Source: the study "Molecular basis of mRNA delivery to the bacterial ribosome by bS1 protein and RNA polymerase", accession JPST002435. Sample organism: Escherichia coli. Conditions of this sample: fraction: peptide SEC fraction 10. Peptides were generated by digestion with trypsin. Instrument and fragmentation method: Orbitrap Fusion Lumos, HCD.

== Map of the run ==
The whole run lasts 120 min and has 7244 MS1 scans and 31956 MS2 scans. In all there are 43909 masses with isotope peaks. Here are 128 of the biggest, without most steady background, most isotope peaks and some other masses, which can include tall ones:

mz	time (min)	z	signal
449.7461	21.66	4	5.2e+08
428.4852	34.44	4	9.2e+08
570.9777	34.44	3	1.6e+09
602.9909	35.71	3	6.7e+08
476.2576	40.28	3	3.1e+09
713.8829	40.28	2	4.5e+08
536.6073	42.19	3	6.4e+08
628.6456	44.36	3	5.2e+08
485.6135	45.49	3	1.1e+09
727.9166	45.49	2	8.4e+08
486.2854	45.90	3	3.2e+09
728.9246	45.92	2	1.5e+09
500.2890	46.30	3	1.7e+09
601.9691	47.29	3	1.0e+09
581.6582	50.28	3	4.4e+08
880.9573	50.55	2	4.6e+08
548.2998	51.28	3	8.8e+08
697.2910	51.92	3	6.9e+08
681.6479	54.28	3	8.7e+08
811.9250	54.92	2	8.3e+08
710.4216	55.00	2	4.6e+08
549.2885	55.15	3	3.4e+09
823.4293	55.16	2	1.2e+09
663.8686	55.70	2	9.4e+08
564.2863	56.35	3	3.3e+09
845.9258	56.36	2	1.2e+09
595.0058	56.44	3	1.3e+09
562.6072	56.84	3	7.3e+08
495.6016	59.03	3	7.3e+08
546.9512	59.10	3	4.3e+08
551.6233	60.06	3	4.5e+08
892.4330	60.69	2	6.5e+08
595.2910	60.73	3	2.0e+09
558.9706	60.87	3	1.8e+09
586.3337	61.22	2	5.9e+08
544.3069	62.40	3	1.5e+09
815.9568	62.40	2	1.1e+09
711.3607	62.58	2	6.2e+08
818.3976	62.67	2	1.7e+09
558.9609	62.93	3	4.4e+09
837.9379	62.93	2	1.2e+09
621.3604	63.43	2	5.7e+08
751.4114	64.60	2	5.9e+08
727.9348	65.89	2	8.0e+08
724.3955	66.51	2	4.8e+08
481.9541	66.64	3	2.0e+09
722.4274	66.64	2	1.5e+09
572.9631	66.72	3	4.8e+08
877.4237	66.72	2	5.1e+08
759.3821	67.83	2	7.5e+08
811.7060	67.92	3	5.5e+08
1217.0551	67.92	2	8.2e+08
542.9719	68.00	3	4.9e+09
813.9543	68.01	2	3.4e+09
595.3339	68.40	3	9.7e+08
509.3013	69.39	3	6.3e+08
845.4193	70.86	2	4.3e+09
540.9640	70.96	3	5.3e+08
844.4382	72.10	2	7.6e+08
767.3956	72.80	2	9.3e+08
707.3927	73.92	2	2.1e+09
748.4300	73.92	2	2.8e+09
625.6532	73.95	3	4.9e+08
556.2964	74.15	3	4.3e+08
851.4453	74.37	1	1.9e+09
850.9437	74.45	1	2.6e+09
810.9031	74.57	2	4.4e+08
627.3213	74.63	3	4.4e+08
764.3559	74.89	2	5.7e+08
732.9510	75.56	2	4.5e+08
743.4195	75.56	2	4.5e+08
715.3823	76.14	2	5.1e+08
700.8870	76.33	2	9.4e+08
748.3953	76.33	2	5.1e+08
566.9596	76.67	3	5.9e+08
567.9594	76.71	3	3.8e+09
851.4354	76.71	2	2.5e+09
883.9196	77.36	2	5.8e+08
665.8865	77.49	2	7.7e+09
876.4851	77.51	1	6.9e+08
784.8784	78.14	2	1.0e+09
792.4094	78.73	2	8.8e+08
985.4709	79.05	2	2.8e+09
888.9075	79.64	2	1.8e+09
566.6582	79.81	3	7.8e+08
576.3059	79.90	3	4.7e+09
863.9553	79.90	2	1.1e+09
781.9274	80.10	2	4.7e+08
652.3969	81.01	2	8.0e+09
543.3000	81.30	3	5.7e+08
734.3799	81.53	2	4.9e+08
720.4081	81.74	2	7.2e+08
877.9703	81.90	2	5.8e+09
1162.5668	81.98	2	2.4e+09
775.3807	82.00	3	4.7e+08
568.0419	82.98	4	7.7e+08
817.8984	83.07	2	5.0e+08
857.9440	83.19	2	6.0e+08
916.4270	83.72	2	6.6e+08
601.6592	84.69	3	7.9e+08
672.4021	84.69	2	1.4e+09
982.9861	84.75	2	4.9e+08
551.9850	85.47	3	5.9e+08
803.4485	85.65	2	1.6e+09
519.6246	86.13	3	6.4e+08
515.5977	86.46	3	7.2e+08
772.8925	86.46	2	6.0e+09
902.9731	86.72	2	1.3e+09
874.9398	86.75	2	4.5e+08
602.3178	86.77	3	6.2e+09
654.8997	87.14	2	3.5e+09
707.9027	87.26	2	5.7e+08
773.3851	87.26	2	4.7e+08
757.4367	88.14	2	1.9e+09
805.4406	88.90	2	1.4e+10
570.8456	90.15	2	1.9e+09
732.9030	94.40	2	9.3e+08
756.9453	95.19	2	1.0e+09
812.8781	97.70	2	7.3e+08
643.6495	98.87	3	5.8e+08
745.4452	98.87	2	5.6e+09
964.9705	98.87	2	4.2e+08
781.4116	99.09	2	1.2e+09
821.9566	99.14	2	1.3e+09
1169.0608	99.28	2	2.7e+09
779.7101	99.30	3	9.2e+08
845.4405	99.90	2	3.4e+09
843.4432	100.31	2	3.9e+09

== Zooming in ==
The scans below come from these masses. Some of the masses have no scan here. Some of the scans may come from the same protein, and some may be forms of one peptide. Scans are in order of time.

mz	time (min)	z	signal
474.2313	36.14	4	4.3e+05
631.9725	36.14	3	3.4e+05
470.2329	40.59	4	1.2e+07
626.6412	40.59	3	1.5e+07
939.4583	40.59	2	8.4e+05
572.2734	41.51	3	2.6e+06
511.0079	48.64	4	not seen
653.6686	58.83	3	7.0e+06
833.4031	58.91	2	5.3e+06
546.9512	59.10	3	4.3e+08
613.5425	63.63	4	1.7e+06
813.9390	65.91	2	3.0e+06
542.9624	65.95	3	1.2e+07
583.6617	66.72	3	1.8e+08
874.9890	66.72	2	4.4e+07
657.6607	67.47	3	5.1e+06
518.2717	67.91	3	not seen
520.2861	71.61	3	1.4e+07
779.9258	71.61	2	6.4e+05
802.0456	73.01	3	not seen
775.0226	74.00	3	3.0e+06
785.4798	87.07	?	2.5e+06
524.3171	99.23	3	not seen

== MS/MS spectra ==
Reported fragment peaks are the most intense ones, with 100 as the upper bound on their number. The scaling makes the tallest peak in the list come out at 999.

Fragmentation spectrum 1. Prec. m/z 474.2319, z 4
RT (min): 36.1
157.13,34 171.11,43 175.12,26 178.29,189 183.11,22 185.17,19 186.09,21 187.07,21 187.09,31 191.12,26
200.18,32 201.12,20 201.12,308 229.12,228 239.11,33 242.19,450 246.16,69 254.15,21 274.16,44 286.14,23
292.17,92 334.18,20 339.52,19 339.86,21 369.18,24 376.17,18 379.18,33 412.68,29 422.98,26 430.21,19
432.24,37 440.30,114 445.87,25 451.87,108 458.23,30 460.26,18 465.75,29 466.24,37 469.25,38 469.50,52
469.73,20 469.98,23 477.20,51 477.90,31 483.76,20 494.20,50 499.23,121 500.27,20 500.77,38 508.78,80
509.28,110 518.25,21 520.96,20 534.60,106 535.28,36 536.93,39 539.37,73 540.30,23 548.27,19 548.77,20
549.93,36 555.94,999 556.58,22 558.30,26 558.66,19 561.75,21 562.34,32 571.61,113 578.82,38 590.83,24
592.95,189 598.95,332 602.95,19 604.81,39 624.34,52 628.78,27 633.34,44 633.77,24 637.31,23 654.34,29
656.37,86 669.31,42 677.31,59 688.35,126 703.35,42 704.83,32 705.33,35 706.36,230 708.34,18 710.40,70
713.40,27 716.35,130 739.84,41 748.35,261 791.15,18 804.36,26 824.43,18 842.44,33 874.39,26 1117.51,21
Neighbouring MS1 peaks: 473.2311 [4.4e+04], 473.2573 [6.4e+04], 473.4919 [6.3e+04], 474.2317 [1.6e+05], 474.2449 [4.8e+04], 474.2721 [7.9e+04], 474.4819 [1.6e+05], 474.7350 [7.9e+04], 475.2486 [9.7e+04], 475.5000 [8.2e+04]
Candidate: VEGISALRDESDKDGM(+15.99)R
Assignment confidence: 99%
Protein: DNA gyrase subunit A (gyrA, P0AES4)
Assignments: {"555.94": "y15^3", "598.95": "y16^3", "201.12": "a2", "748.35": "y13^2", "229.12": "b2", "716.35": "y13-CH4SO^2", "499.23": "y13^3", "477.20": "y8^2", "494.20": "y4", "669.31": "y11^2", "536.93": "y14^3", "705.33": "y12^2 iso1", "379.18": "y3", "704.83": "y12^2", "458.23": "p-CH4SO^4", "412.68": "y7^2", "175.12": "y1", "558.30": "y5-CH4SO", "286.14": "b3", "469.98": "p-NH3^4", "637.31": "y11-CH4SO^2", "469.73": "p-H2O^4", "430.21": "y4-CH4SO"}

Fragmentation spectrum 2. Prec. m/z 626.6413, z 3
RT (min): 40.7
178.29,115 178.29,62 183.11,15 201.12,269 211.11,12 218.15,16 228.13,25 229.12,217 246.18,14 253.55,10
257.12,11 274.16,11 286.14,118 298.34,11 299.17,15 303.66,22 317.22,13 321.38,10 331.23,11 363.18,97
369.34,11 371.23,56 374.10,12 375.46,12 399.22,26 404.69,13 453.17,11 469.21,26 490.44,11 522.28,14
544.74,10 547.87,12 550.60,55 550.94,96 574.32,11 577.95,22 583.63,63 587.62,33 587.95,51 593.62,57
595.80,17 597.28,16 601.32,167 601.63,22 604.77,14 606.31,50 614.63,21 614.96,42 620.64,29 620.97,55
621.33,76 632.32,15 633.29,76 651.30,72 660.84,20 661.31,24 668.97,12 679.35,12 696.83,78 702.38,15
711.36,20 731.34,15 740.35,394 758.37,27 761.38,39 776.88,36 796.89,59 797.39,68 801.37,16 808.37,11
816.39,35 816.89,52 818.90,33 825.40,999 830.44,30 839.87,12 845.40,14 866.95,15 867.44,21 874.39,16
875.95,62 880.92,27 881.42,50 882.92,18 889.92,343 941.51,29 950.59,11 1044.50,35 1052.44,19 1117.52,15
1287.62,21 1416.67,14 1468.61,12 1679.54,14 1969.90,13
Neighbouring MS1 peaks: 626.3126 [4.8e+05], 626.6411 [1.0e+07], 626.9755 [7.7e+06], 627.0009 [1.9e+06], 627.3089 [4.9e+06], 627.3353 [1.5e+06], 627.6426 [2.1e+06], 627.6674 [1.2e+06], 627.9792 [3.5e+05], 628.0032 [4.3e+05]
Compared with scan 1, the neutral mass is about 16.00 Da lighter. Recurring here: that scan's b2 and b3. Shifted by that mass, divided by the ion's charge: that scan's y3 to 363.18, y7^2 to 404.69, y8^2 to 469.21, y11^2 to 661.31, y12^2 to 696.83.
Candidate: VEGISALRDESDKDGMR
Assignment confidence: 99%
Protein: DNA gyrase subunit A (gyrA, P0AES4)
Assignments: {"825.40": "y15^2", "740.35": "y13^2", "889.92": "y16^2", "201.12": "a2", "229.12": "b2", "286.14": "b3", "363.18": "y3", "550.94": "y15^3 iso1", "696.83": "y12^2", "797.39": "y14^2 iso1", "796.89": "y14^2", "593.62": "y16^3", "371.23": "a4", "550.60": "y15^3", "620.97": "p-NH3^3", "816.89": "y15-NH3^2", "606.31": "y5", "881.42": "y16-H2O^2 iso1", "816.39": "y15-H2O^2", "620.64": "p-H2O^3", "941.51": "b9", "758.37": "b14^2", "880.92": "y16-H2O^2", "399.22": "b4", "469.21": "y8^2", "661.31": "y11^2", "303.66": "y5^2", "1052.44": "y9", "731.34": "y13-H2O^2", "604.77": "y10^2", "404.69": "y7^2", "211.11": "b2-H2O", "808.37": "y7"}

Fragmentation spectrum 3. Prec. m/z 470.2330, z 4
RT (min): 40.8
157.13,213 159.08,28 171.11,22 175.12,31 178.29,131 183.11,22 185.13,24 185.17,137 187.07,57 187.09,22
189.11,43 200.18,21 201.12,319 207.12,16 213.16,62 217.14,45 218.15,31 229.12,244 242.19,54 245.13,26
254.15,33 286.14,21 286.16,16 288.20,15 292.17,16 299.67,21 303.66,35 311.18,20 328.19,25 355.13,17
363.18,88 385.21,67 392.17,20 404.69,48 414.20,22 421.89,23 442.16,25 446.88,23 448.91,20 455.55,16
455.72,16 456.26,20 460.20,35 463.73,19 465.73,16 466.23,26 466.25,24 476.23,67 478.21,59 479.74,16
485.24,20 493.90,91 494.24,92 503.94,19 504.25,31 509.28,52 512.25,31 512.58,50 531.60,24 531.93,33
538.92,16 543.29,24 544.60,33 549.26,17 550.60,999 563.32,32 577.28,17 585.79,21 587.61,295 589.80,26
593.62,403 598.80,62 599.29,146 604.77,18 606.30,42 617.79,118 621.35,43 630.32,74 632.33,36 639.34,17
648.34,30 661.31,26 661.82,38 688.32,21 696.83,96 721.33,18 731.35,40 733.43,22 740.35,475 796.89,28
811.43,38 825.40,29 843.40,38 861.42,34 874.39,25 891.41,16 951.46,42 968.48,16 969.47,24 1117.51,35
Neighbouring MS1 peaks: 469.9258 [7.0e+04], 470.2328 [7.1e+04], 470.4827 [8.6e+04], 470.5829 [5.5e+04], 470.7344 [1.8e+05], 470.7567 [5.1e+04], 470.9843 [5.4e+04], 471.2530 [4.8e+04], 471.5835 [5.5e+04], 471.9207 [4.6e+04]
The same neutral mass as scan 2, in a different charge state and at about the same time. The peaks in common include that scan's y10^2, y11^2, y12^2, y13^2, y14^2, y15^2, y15^3 and y16^3.
Candidate: VEGISALRDESDKDGMR
Assignment confidence: 99%
Protein: DNA gyrase subunit A (gyrA, P0AES4)
Assignments: {"550.60": "y15^3", "740.35": "y13^2", "593.62": "y16^3", "201.12": "a2", "229.12": "b2", "157.13": "internal AL-CO", "696.83": "y12^2", "494.24": "y13^3 iso1", "493.90": "y13^3", "363.18": "y3", "478.21": "y4", "187.07": "internal EG", "404.69": "y7^2", "606.30": "y5", "731.35": "y13-H2O^2", "661.82": "y11^2 iso1", "843.40": "b16-H2O^2", "303.66": "y5^2", "460.20": "y4-H2O", "531.93": "y14^3 iso1", "175.12": "y1", "825.40": "y15^2", "159.08": "internal SA", "796.89": "y14^2", "661.31": "y11^2", "531.60": "y14^3", "185.13": "internal AL", "171.11": "internal GI", "688.32": "y12-NH3^2", "286.14": "b3", "456.26": "internal ALRD", "721.33": "y6", "604.77": "y10^2", "465.73": "p-H2O^4"}

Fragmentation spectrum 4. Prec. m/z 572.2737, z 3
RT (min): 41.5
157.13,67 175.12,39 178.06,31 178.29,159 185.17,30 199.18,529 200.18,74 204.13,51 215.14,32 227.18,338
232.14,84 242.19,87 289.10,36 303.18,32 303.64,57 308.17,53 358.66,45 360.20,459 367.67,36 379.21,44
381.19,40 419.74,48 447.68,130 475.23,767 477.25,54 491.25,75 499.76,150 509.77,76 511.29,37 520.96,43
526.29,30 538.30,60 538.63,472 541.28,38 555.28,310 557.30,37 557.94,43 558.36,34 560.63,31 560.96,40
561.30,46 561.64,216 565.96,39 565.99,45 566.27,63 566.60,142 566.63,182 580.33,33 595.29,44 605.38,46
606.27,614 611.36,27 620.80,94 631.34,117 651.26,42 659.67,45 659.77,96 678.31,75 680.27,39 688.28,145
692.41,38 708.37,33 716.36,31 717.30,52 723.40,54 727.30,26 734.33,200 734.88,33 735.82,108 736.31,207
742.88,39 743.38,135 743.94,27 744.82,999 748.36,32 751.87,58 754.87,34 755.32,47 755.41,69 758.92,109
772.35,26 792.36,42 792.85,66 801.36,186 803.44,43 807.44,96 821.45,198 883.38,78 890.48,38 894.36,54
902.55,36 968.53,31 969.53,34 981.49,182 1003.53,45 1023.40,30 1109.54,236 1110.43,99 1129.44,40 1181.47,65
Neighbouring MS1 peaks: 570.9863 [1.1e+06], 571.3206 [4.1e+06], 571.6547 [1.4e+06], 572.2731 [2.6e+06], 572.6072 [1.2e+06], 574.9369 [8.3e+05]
Candidate: LLLGHASEC(+57.02)QMDGAGR
Assignment confidence: 99%
Protein: Transcriptional regulator MraZ (mraZ, P22186)
Assignments: {"744.82": "y14^2", "475.23": "y5", "606.27": "y6", "199.18": "a2", "360.20": "y4", "227.18": "b2", "555.28": "b10^2", "1109.54": "b10", "736.31": "y14-NH3^2", "734.33": "y7", "821.45": "b8", "801.36": "y15^2", "981.49": "b9", "688.28": "y13^2", "566.60": "p-NH3^3", "447.68": "y8^2", "735.82": "y14-H2O^2", "1110.43": "y10", "659.77": "y12^2", "620.80": "b11^2", "232.14": "y2", "678.31": "b12^2", "491.25": "b9^2", "792.85": "y15-NH3^2", "1181.47": "y11", "566.27": "p-H2O^3", "303.64": "y6^2", "894.36": "y8", "308.17": "internal LGH", "717.30": "y7-NH3", "605.38": "b6", "358.66": "y7-H2O^2", "379.21": "internal LGHA", "803.44": "b8-H2O", "651.26": "y12-NH3^2", "792.36": "y15-H2O^2", "175.12": "y1", "692.41": "b7", "289.10": "internal C(+57.02)Q", "367.67": "y7^2", "303.18": "y3", "1023.40": "y9"}

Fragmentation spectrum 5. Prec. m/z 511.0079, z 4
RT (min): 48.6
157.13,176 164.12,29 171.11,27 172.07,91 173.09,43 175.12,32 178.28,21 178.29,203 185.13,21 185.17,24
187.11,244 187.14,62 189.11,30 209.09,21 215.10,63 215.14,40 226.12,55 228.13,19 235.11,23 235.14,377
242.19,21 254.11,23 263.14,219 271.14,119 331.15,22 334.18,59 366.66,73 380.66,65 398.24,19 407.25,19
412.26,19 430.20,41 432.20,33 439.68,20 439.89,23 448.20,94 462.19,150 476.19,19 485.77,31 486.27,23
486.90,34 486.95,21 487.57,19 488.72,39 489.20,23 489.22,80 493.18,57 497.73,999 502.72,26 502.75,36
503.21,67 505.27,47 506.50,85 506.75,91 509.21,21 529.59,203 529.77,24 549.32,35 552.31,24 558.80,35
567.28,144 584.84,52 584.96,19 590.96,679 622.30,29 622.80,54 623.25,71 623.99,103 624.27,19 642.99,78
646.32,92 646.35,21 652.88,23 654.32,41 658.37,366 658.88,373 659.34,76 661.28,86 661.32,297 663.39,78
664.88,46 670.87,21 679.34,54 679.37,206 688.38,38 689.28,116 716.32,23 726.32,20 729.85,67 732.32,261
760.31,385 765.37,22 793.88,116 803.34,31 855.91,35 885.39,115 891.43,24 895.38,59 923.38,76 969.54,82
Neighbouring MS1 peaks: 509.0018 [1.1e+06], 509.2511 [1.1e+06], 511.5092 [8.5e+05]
Candidate: NGVAIGAHPSFPDRENFGR
Assignment confidence: 99%
Protein: 5-oxoprolinase subunit A (pxpA, P75746)
Assignments: {"590.96": "y16^3", "661.32": "y11^2", "529.59": "y14^3", "567.28": "y15^3", "271.14": "b3", "793.88": "y14^2", "623.99": "y17^3", "506.75": "p-NH3^4", "172.07": "b2", "506.50": "p-H2O^4", "642.99": "y18^3", "729.85": "y12^2", "486.90": "y12^3", "175.12": "y1", "254.11": "b3-NH3", "765.37": "y13^2", "228.13": "internal GVA"}

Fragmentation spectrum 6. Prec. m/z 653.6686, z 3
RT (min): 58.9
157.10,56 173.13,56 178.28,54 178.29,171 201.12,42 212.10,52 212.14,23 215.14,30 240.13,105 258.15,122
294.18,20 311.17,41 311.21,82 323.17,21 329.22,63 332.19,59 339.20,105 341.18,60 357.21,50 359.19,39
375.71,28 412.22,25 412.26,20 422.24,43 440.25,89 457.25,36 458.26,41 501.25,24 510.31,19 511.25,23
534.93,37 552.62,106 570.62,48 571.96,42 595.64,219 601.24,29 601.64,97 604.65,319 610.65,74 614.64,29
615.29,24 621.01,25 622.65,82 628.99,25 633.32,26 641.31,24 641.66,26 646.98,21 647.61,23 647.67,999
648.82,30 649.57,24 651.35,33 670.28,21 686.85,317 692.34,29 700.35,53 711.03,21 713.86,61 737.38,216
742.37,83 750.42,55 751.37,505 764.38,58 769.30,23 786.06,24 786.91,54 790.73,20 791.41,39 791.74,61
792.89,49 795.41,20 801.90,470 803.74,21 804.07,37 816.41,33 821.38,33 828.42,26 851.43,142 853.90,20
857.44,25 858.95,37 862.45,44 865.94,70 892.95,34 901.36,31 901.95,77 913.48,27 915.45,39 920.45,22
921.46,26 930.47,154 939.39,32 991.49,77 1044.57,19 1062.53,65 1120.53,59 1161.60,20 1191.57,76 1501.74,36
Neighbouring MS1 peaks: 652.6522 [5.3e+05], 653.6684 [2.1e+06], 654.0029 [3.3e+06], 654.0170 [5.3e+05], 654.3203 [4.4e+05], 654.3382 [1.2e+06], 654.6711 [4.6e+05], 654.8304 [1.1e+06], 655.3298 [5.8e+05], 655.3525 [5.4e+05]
Candidate: unknown

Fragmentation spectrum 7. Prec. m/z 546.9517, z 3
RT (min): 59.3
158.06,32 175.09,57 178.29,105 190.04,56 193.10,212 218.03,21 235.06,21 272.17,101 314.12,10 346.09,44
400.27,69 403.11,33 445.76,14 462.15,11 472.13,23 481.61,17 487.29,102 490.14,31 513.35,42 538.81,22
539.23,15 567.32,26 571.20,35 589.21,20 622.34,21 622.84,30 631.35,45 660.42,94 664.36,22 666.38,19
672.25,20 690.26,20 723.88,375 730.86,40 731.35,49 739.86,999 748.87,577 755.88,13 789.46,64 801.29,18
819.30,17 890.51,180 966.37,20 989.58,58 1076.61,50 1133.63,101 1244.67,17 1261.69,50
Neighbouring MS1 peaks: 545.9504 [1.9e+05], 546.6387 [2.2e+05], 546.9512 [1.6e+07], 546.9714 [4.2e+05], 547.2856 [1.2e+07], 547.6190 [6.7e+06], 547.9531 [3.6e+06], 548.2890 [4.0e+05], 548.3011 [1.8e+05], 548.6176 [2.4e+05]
Candidate: no reliable match

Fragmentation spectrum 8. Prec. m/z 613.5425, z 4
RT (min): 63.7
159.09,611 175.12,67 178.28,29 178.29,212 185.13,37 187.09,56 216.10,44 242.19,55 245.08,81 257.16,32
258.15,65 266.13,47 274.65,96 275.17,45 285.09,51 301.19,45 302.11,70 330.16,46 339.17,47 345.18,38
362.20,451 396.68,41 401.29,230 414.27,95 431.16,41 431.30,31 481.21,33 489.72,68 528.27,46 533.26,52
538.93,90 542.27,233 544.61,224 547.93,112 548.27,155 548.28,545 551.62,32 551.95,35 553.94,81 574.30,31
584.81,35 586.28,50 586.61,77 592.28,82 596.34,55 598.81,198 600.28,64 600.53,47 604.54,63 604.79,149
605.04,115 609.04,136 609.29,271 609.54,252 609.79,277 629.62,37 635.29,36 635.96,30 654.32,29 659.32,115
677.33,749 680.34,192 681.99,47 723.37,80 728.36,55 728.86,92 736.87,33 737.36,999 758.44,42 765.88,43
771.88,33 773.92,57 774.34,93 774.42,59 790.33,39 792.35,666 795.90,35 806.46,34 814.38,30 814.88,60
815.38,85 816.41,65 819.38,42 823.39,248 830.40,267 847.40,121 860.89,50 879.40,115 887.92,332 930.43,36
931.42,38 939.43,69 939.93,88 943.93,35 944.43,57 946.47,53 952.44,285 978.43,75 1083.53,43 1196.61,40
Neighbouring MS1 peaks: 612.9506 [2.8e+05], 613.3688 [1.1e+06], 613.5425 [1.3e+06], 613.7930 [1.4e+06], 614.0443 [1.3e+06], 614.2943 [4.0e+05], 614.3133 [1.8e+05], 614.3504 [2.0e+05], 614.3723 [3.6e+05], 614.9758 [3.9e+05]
Candidate: KTAIC(+57.02)GTDVHIYNWDEWSQK
Assignment confidence: 99%
Protein: L-threonine 3-dehydrogenase (tdh, Q8XEJ1)
Assignments: {"737.36": "b13^2", "677.33": "y5", "792.35": "y6", "159.09": "immonium W", "548.28": "y4", "362.20": "y3", "887.92": "b15^2", "952.44": "b16^2", "609.79": "p-NH3^4 iso2", "609.29": "p-NH3^4", "830.40": "b14^2", "609.54": "p-NH3^4 iso1", "542.27": "b10^2", "598.81": "b11^2", "680.34": "b12^2", "609.04": "p-H2O^4", "847.40": "b8", "879.40": "b15-NH3^2", "659.32": "y5-H2O", "274.65": "y4^2", "414.27": "b4", "774.34": "y6-H2O", "728.86": "b13-H2O^2 iso1", "939.93": "y15^2 iso1", "592.28": "b15^3", "245.08": "internal DE", "553.94": "b14^3", "978.43": "y7", "302.11": "internal WD", "939.43": "y15^2", "489.72": "y7^2", "258.15": "y2-NH3", "944.43": "b16-NH3^2 iso1", "728.36": "b13-H2O^2", "946.47": "b9", "533.26": "b10-H2O^2", "266.13": "y4-NH3^2", "339.17": "y5^2", "330.16": "y5-H2O^2", "301.19": "b3", "275.17": "y2", "216.10": "internal SQ", "1083.53": "b10", "431.16": "internal WDE", "396.68": "y6^2", "1196.61": "b11", "345.18": "y3-NH3", "185.13": "internal AI", "635.29": "b16^3", "930.43": "y15-H2O^2", "943.93": "b16-NH3^2", "481.21": "y7-NH3^2", "257.16": "y2-H2O", "574.30": "b5"}

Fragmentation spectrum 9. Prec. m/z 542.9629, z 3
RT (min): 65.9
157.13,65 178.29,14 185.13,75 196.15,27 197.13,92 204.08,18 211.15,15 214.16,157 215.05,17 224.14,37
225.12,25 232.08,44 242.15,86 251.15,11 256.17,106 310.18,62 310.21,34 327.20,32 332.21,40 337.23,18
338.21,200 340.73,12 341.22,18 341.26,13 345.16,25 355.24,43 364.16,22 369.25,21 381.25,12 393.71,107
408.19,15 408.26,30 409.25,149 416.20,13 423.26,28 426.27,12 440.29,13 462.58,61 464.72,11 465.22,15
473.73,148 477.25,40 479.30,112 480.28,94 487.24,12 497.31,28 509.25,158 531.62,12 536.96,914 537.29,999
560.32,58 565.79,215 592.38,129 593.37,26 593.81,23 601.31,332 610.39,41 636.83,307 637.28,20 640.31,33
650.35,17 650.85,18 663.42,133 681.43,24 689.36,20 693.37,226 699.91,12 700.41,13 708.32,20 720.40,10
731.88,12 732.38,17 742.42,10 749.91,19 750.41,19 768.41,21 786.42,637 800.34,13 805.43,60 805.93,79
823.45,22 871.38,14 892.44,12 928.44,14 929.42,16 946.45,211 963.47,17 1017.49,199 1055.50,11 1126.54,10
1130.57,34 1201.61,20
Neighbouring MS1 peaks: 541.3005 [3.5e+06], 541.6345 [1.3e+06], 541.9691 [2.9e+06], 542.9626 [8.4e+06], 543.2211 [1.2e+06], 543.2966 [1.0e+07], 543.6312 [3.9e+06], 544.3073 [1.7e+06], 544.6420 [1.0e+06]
Candidate: QLLAALAC(+57.02)PEHLYK
Assignment confidence: 99%
Protein: NH(3)-dependent NAD(+) synthetase (nadE, P18843)
Assignments: {"537.29": "p-H2O^3 iso1", "536.96": "p-H2O^3", "786.42": "y6", "601.31": "y10^2", "636.83": "y11^2", "693.37": "y12^2", "565.79": "y9^2", "946.45": "y7", "338.21": "b3-NH3", "1017.49": "y8", "509.25": "y8^2", "214.16": "a2", "409.25": "b4-NH3", "473.73": "y7^2", "663.42": "b7-H2O", "592.38": "b6-H2O", "479.30": "b5-H2O", "393.71": "y6^2", "256.17": "internal LAA", "480.28": "b5-NH3", "242.15": "b2", "185.13": "internal LA", "157.13": "internal LA-CO", "310.18": "y2", "462.58": "y12^3", "560.32": "y4", "232.08": "internal AC(+57.02)", "355.24": "b3", "610.39": "b6", "477.25": "internal PEHL", "224.14": "b2-H2O", "1130.57": "y9", "640.31": "internal PEHLY", "327.20": "internal AALA", "408.26": "b4-H2O", "423.26": "y3", "497.31": "b5", "593.37": "b6-NH3", "345.16": "internal LAC(+57.02)", "225.12": "b2-NH3", "681.43": "b7", "593.81": "b11-H2O^2", "364.16": "internal PEH", "823.45": "b8-H2O", "369.25": "internal LLAA", "768.41": "y6-H2O", "689.36": "y5", "1201.61": "y10", "750.41": "y13^2 iso1", "749.91": "y13^2", "650.85": "b12-H2O^2 iso1", "204.08": "internal AC(+57.02)-CO", "337.23": "b3-H2O", "650.35": "b12-H2O^2", "732.38": "b13-H2O^2 iso1", "929.42": "y7-NH3", "465.22": "y7-NH3^2", "928.44": "y7-H2O", "416.20": "internal ALAC(+57.02)", "731.88": "b13-H2O^2", "426.27": "b4", "251.15": "internal HL", "464.72": "y7-H2O^2"}

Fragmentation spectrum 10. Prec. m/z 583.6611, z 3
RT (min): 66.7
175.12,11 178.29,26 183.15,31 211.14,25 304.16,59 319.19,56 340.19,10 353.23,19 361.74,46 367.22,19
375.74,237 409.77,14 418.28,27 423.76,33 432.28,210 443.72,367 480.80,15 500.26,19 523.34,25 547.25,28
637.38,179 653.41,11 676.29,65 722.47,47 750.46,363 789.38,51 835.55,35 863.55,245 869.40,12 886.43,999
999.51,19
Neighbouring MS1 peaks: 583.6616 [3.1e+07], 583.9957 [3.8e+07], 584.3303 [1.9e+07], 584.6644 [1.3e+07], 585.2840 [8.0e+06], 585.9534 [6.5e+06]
Candidate: GRPIVNLLPLEQDER
Assignment confidence: 99%
Protein: DNA gyrase subunit A (gyrA, P0AES4)
Assignments: {"886.43": "y7", "443.72": "y7^2", "750.46": "b7", "863.55": "b8", "375.74": "b7^2", "432.28": "b8^2", "637.38": "b6", "676.29": "y5", "304.16": "y2", "319.19": "b6^2", "789.38": "y6", "722.47": "a7", "835.55": "a8", "423.76": "b8-NH3^2", "183.15": "internal PI-CO", "547.25": "y4", "523.34": "b5", "211.14": "internal PI", "999.51": "y8", "367.22": "b7-NH3^2", "500.26": "y8^2", "480.80": "b9^2", "869.40": "y7-NH3", "175.12": "y1", "340.19": "internal PLE"}

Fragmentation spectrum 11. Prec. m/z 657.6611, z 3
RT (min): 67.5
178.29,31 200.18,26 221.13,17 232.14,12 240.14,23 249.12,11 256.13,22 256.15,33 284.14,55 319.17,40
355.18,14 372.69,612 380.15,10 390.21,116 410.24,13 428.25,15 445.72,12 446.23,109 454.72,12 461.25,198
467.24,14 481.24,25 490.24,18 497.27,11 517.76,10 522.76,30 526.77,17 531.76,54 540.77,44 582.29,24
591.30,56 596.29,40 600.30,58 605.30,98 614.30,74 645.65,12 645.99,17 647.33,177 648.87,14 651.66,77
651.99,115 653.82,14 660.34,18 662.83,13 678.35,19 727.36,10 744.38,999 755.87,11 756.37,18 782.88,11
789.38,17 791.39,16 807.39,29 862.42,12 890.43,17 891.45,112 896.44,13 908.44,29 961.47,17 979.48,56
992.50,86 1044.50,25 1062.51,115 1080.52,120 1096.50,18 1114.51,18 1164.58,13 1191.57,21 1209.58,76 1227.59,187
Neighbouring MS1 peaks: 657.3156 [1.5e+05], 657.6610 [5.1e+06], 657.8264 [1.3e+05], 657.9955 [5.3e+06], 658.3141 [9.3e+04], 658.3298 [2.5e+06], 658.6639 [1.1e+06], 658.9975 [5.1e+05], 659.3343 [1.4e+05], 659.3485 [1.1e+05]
Candidate: EKGISYETATFPWAASGR
Assignment confidence: 99%
Protein: Dihydrolipoyl dehydrogenase (lpdA, P0A9P2)
Assignments: {"744.38": "y7", "372.69": "y7^2", "461.25": "y5", "1227.59": "b11", "647.33": "y6", "1080.52": "b10", "390.21": "y4", "1062.51": "b10-H2O", "651.99": "p-NH3^3", "891.45": "y8", "446.23": "y8^2", "605.30": "b11-H2O^2", "992.50": "y9", "651.66": "p-H2O^3", "1209.58": "b11-H2O", "614.30": "b11^2", "979.48": "b9", "284.14": "internal PW", "531.76": "b10-H2O^2", "540.77": "b10^2", "319.17": "y3", "256.15": "internal PW-CO", "807.39": "b7", "908.44": "b8", "481.24": "b9-H2O^2", "240.14": "b2-H2O", "678.35": "b6", "756.37": "b13^2 iso1", "660.34": "b6-H2O", "490.24": "b9^2", "221.13": "internal TF-CO", "890.43": "b8-H2O", "961.47": "b9-H2O", "789.38": "b7-H2O", "791.39": "b14^2", "428.25": "b4", "653.82": "b12-H2O^2", "355.18": "internal PWA", "662.83": "b12^2", "410.24": "b4-H2O", "1164.58": "y11", "445.72": "b8-H2O^2", "232.14": "y2", "454.72": "b8^2", "249.12": "internal TF", "497.27": "b5-H2O", "755.87": "b13^2", "380.15": "internal SYE", "727.36": "y7-NH3"}

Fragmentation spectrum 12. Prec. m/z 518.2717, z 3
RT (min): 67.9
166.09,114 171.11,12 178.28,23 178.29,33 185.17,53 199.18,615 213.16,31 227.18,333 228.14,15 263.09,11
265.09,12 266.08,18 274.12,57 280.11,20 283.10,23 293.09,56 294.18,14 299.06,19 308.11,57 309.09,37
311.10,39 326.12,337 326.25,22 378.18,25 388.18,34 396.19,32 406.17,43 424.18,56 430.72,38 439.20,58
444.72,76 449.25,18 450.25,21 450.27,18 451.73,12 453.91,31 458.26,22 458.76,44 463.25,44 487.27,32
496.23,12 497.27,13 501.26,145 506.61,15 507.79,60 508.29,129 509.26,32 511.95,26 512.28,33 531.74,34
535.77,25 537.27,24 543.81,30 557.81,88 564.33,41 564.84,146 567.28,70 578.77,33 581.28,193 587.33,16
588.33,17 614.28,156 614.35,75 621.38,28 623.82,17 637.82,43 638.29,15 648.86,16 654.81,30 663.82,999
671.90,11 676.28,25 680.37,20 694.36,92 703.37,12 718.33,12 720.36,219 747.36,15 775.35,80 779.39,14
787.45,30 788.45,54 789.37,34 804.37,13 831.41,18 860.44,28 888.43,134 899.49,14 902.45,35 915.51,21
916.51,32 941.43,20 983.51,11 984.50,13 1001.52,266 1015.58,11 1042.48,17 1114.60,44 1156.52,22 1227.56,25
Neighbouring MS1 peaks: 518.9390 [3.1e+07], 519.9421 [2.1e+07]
Candidate: LLVANTHDHILC(+57.02)F
Assignment confidence: 99%
Protein: DNA gyrase subunit A (gyrA, P0AES4)
Assignments: {"663.82": "y11^2", "199.18": "a2", "326.12": "y2", "227.18": "b2", "1001.52": "b9", "720.36": "y12^2", "614.28": "y10^2", "501.26": "b9^2", "166.09": "y1", "694.36": "b12^2", "557.81": "b10^2", "614.35": "b11^2", "439.20": "y3", "274.12": "internal LC(+57.02)", "308.11": "y2-H2O", "185.17": "internal LV-CO", "1114.60": "b10", "578.77": "y9^2", "213.16": "internal LV", "654.81": "y11-H2O^2", "1227.56": "y10", "1156.52": "y9", "326.25": "b3", "941.43": "y7", "1042.48": "y8", "804.37": "y6", "984.50": "b9-NH3", "171.11": "internal VA", "983.51": "b9-H2O"}

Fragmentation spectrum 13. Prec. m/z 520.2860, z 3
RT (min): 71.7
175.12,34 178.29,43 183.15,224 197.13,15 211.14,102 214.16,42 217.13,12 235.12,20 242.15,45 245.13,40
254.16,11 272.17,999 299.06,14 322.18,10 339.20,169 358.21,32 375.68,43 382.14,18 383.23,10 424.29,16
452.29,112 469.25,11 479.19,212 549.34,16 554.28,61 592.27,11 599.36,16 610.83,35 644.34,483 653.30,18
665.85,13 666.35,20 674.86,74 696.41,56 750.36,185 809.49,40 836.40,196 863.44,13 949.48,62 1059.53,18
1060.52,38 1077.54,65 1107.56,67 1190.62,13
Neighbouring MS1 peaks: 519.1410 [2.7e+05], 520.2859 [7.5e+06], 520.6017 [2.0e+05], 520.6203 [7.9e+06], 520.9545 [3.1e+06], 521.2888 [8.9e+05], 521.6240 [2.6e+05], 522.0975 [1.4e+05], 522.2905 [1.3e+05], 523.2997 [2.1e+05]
Candidate: PIQLPFIPHEDPR
Assignment confidence: 99%
Protein: Dihydrolipoyl dehydrogenase (lpdA, P0A9P2)
Assignments: {"272.17": "y2", "644.34": "b11^2", "183.15": "a2", "479.19": "internal PHED", "750.36": "y6", "339.20": "b3", "452.29": "b4", "211.14": "b2", "674.86": "y11^2", "1107.56": "y9", "554.28": "y9^2", "696.41": "b6", "242.15": "internal IQ", "375.68": "y6^2", "214.16": "internal IQ-CO", "809.49": "b7", "245.13": "internal PF", "610.83": "y10^2", "175.12": "y1", "358.21": "internal LPF", "666.35": "y11-NH3^2", "235.12": "internal PH", "382.14": "internal HED", "653.30": "y5", "424.29": "a4", "549.34": "b5", "665.85": "y11-H2O^2", "863.44": "y7", "217.13": "internal PF-CO", "254.16": "y2-H2O", "322.18": "b3-NH3"}

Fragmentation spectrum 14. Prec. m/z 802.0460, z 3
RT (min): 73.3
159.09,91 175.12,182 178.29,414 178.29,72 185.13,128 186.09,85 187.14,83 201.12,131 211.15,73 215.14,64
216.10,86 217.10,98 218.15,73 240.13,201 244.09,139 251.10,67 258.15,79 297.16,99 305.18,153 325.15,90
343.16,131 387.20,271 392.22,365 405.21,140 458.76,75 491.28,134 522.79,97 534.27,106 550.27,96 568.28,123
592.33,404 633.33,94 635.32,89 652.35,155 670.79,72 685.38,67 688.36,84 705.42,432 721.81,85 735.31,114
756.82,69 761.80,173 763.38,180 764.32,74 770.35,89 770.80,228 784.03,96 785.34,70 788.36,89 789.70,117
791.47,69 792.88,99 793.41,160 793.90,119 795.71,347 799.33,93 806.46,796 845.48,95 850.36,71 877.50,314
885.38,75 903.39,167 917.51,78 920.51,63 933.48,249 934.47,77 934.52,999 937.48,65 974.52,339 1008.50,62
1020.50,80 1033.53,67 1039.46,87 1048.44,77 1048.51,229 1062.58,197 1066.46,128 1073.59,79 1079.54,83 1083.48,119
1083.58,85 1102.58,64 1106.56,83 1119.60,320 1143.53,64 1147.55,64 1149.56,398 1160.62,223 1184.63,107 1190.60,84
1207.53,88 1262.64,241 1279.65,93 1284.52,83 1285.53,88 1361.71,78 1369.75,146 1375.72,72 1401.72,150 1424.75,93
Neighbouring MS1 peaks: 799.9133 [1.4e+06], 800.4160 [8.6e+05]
Candidate: not identified

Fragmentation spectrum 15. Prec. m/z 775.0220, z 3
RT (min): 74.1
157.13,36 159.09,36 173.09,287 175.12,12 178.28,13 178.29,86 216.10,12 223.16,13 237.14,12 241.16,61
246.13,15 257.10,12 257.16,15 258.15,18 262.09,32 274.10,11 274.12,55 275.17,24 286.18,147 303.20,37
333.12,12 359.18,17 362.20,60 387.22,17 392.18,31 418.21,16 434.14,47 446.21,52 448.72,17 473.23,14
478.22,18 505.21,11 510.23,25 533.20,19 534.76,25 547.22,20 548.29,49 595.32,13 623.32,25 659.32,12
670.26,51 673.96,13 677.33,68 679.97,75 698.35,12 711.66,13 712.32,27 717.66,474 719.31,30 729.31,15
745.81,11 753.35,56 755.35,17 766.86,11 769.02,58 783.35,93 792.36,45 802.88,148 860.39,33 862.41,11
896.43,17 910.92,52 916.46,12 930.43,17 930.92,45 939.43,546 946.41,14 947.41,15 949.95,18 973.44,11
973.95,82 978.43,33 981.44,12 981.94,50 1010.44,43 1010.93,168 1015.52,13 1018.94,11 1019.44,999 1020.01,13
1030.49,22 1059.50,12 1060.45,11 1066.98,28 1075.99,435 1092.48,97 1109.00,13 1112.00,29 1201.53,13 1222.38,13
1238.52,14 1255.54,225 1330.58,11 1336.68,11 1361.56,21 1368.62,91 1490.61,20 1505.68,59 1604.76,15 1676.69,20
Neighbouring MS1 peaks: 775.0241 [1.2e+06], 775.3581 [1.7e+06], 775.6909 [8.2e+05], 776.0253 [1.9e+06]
Compared with scan 8, the neutral mass is about 128.10 Da lighter. The peaks in common include that scan's y2, y3, y4, y5, y6, y7 and y15^2. Shifted by that mass, divided by the ion's charge: that scan's b3 to 173.09 (b2 here), b4 to 286.18 (b3 here), b5 to 446.21 (b4 here), b8 to 719.31 (b7 here), b10^2 to 478.22 (b9^2 here).
Candidate: TAIC(+57.02)GTDVHIYNWDEWSQK
Assignment confidence: 99%
Protein: L-threonine 3-dehydrogenase (tdh, Q8XEJ1)
Assignments: {"1019.44": "y16^2", "939.43": "y15^2", "717.66": "y17^3", "1075.99": "y17^2", "173.09": "b2", "1255.54": "y9", "1010.93": "y16-NH3^2", "802.88": "y12^2", "286.18": "b3", "1092.48": "y8", "1368.62": "y10", "679.97": "y16^3", "677.33": "y5", "362.20": "y3", "1505.68": "y11", "769.02": "p-H2O^3", "753.35": "y11^2", "274.12": "internal IC(+57.02)", "910.92": "y14^2", "446.21": "b4", "548.29": "y4", "434.14": "internal C(+57.02)GTD", "792.36": "y6", "930.92": "y15-NH3^2", "1010.44": "y16-H2O^2", "159.09": "immonium W", "978.43": "y7", "860.39": "y13^2", "719.31": "b7", "1066.98": "y17-H2O^2", "534.76": "b10^2", "275.17": "y2", "258.15": "y2-NH3", "478.22": "b9^2", "930.43": "y15-H2O^2", "418.21": "a4", "257.16": "y2-H2O", "1604.76": "y12", "246.13": "internal IC(+57.02)-CO", "1238.52": "y9-NH3", "237.14": "internal VH", "216.10": "internal SQ", "981.44": "b16^2", "659.32": "y5-H2O", "274.10": "internal GTD"}

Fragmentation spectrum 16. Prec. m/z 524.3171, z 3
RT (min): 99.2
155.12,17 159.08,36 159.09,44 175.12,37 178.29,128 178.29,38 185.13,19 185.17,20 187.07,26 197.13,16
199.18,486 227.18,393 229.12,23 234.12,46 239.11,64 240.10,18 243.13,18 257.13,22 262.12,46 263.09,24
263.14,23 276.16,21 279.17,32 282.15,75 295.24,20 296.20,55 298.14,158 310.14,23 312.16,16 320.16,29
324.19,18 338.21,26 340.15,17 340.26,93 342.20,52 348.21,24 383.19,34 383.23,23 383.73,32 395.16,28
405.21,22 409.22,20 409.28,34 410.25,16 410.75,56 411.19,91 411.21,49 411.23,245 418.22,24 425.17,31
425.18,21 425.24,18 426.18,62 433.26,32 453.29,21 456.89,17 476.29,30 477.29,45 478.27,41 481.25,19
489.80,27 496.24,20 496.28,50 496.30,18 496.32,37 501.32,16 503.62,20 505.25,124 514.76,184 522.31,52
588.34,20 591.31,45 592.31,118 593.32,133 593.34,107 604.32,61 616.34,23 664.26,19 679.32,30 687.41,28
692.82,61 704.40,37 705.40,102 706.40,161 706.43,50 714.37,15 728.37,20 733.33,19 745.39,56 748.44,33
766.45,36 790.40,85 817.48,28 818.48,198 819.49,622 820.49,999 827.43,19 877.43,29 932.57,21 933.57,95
Candidate: QVSVPLAAVLAIYAR
Assignment confidence: 90%
Protein: Stringent starvation protein B (sspB, P0AFZ4)
Assignments: {"298.14": "b3-NH3", "593.34": "y5", "522.31": "y4", "706.43": "y6", "175.12": "y1", "766.45": "b8", "748.44": "b8-H2O", "409.22": "y3"}

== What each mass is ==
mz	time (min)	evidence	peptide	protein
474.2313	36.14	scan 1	VEGISALRDESDKDGM(+15.99)R	gyrA
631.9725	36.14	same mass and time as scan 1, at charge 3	VEGISALRDESDKDGM(+15.99)R	gyrA
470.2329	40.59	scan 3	VEGISALRDESDKDGMR	gyrA
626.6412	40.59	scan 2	VEGISALRDESDKDGMR	gyrA
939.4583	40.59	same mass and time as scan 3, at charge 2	VEGISALRDESDKDGMR	gyrA
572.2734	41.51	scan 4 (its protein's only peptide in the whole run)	LLLGHASEC(+57.02)QMDGAGR	mraZ (rests on one peptide)
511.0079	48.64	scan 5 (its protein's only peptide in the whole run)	NGVAIGAHPSFPDRENFGR	pxpA (rests on one peptide)
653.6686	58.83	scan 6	unassigned	-
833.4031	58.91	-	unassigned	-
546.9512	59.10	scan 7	unassigned	-
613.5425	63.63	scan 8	KTAIC(+57.02)GTDVHIYNWDEWSQK	tdh
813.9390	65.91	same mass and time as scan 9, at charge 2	QLLAALAC(+57.02)PEHLYK	nadE
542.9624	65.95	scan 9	QLLAALAC(+57.02)PEHLYK	nadE
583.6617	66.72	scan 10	GRPIVNLLPLEQDER	gyrA
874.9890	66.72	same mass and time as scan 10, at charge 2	GRPIVNLLPLEQDER	gyrA
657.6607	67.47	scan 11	EKGISYETATFPWAASGR	lpdA
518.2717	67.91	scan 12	LLVANTHDHILC(+57.02)F	gyrA
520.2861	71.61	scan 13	PIQLPFIPHEDPR	lpdA
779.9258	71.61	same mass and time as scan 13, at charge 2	PIQLPFIPHEDPR	lpdA
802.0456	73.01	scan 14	unassigned	-
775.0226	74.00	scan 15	TAIC(+57.02)GTDVHIYNWDEWSQK	tdh
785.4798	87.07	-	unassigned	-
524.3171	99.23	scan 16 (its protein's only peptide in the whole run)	QVSVPLAAVLAIYAR	sspB (rests on one peptide)

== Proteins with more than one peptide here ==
- Scans 1, 2, 3, 10 and 12: 3 peptides of DNA gyrase subunit A (gyrA, P0AES4). These scans cover residues 286-302, 581-593 and 616-630 of its 875 residues.
- Scans 8 and 15: 2 peptides of L-threonine 3-dehydrogenase (tdh, Q8XEJ1). These scans cover residues 34-53 of its 341 residues.
- Scans 11 and 13: 2 peptides of Dihydrolipoyl dehydrogenase (lpdA, P0A9P2). These scans cover residues 149-161 and 369-386 of its 474 residues.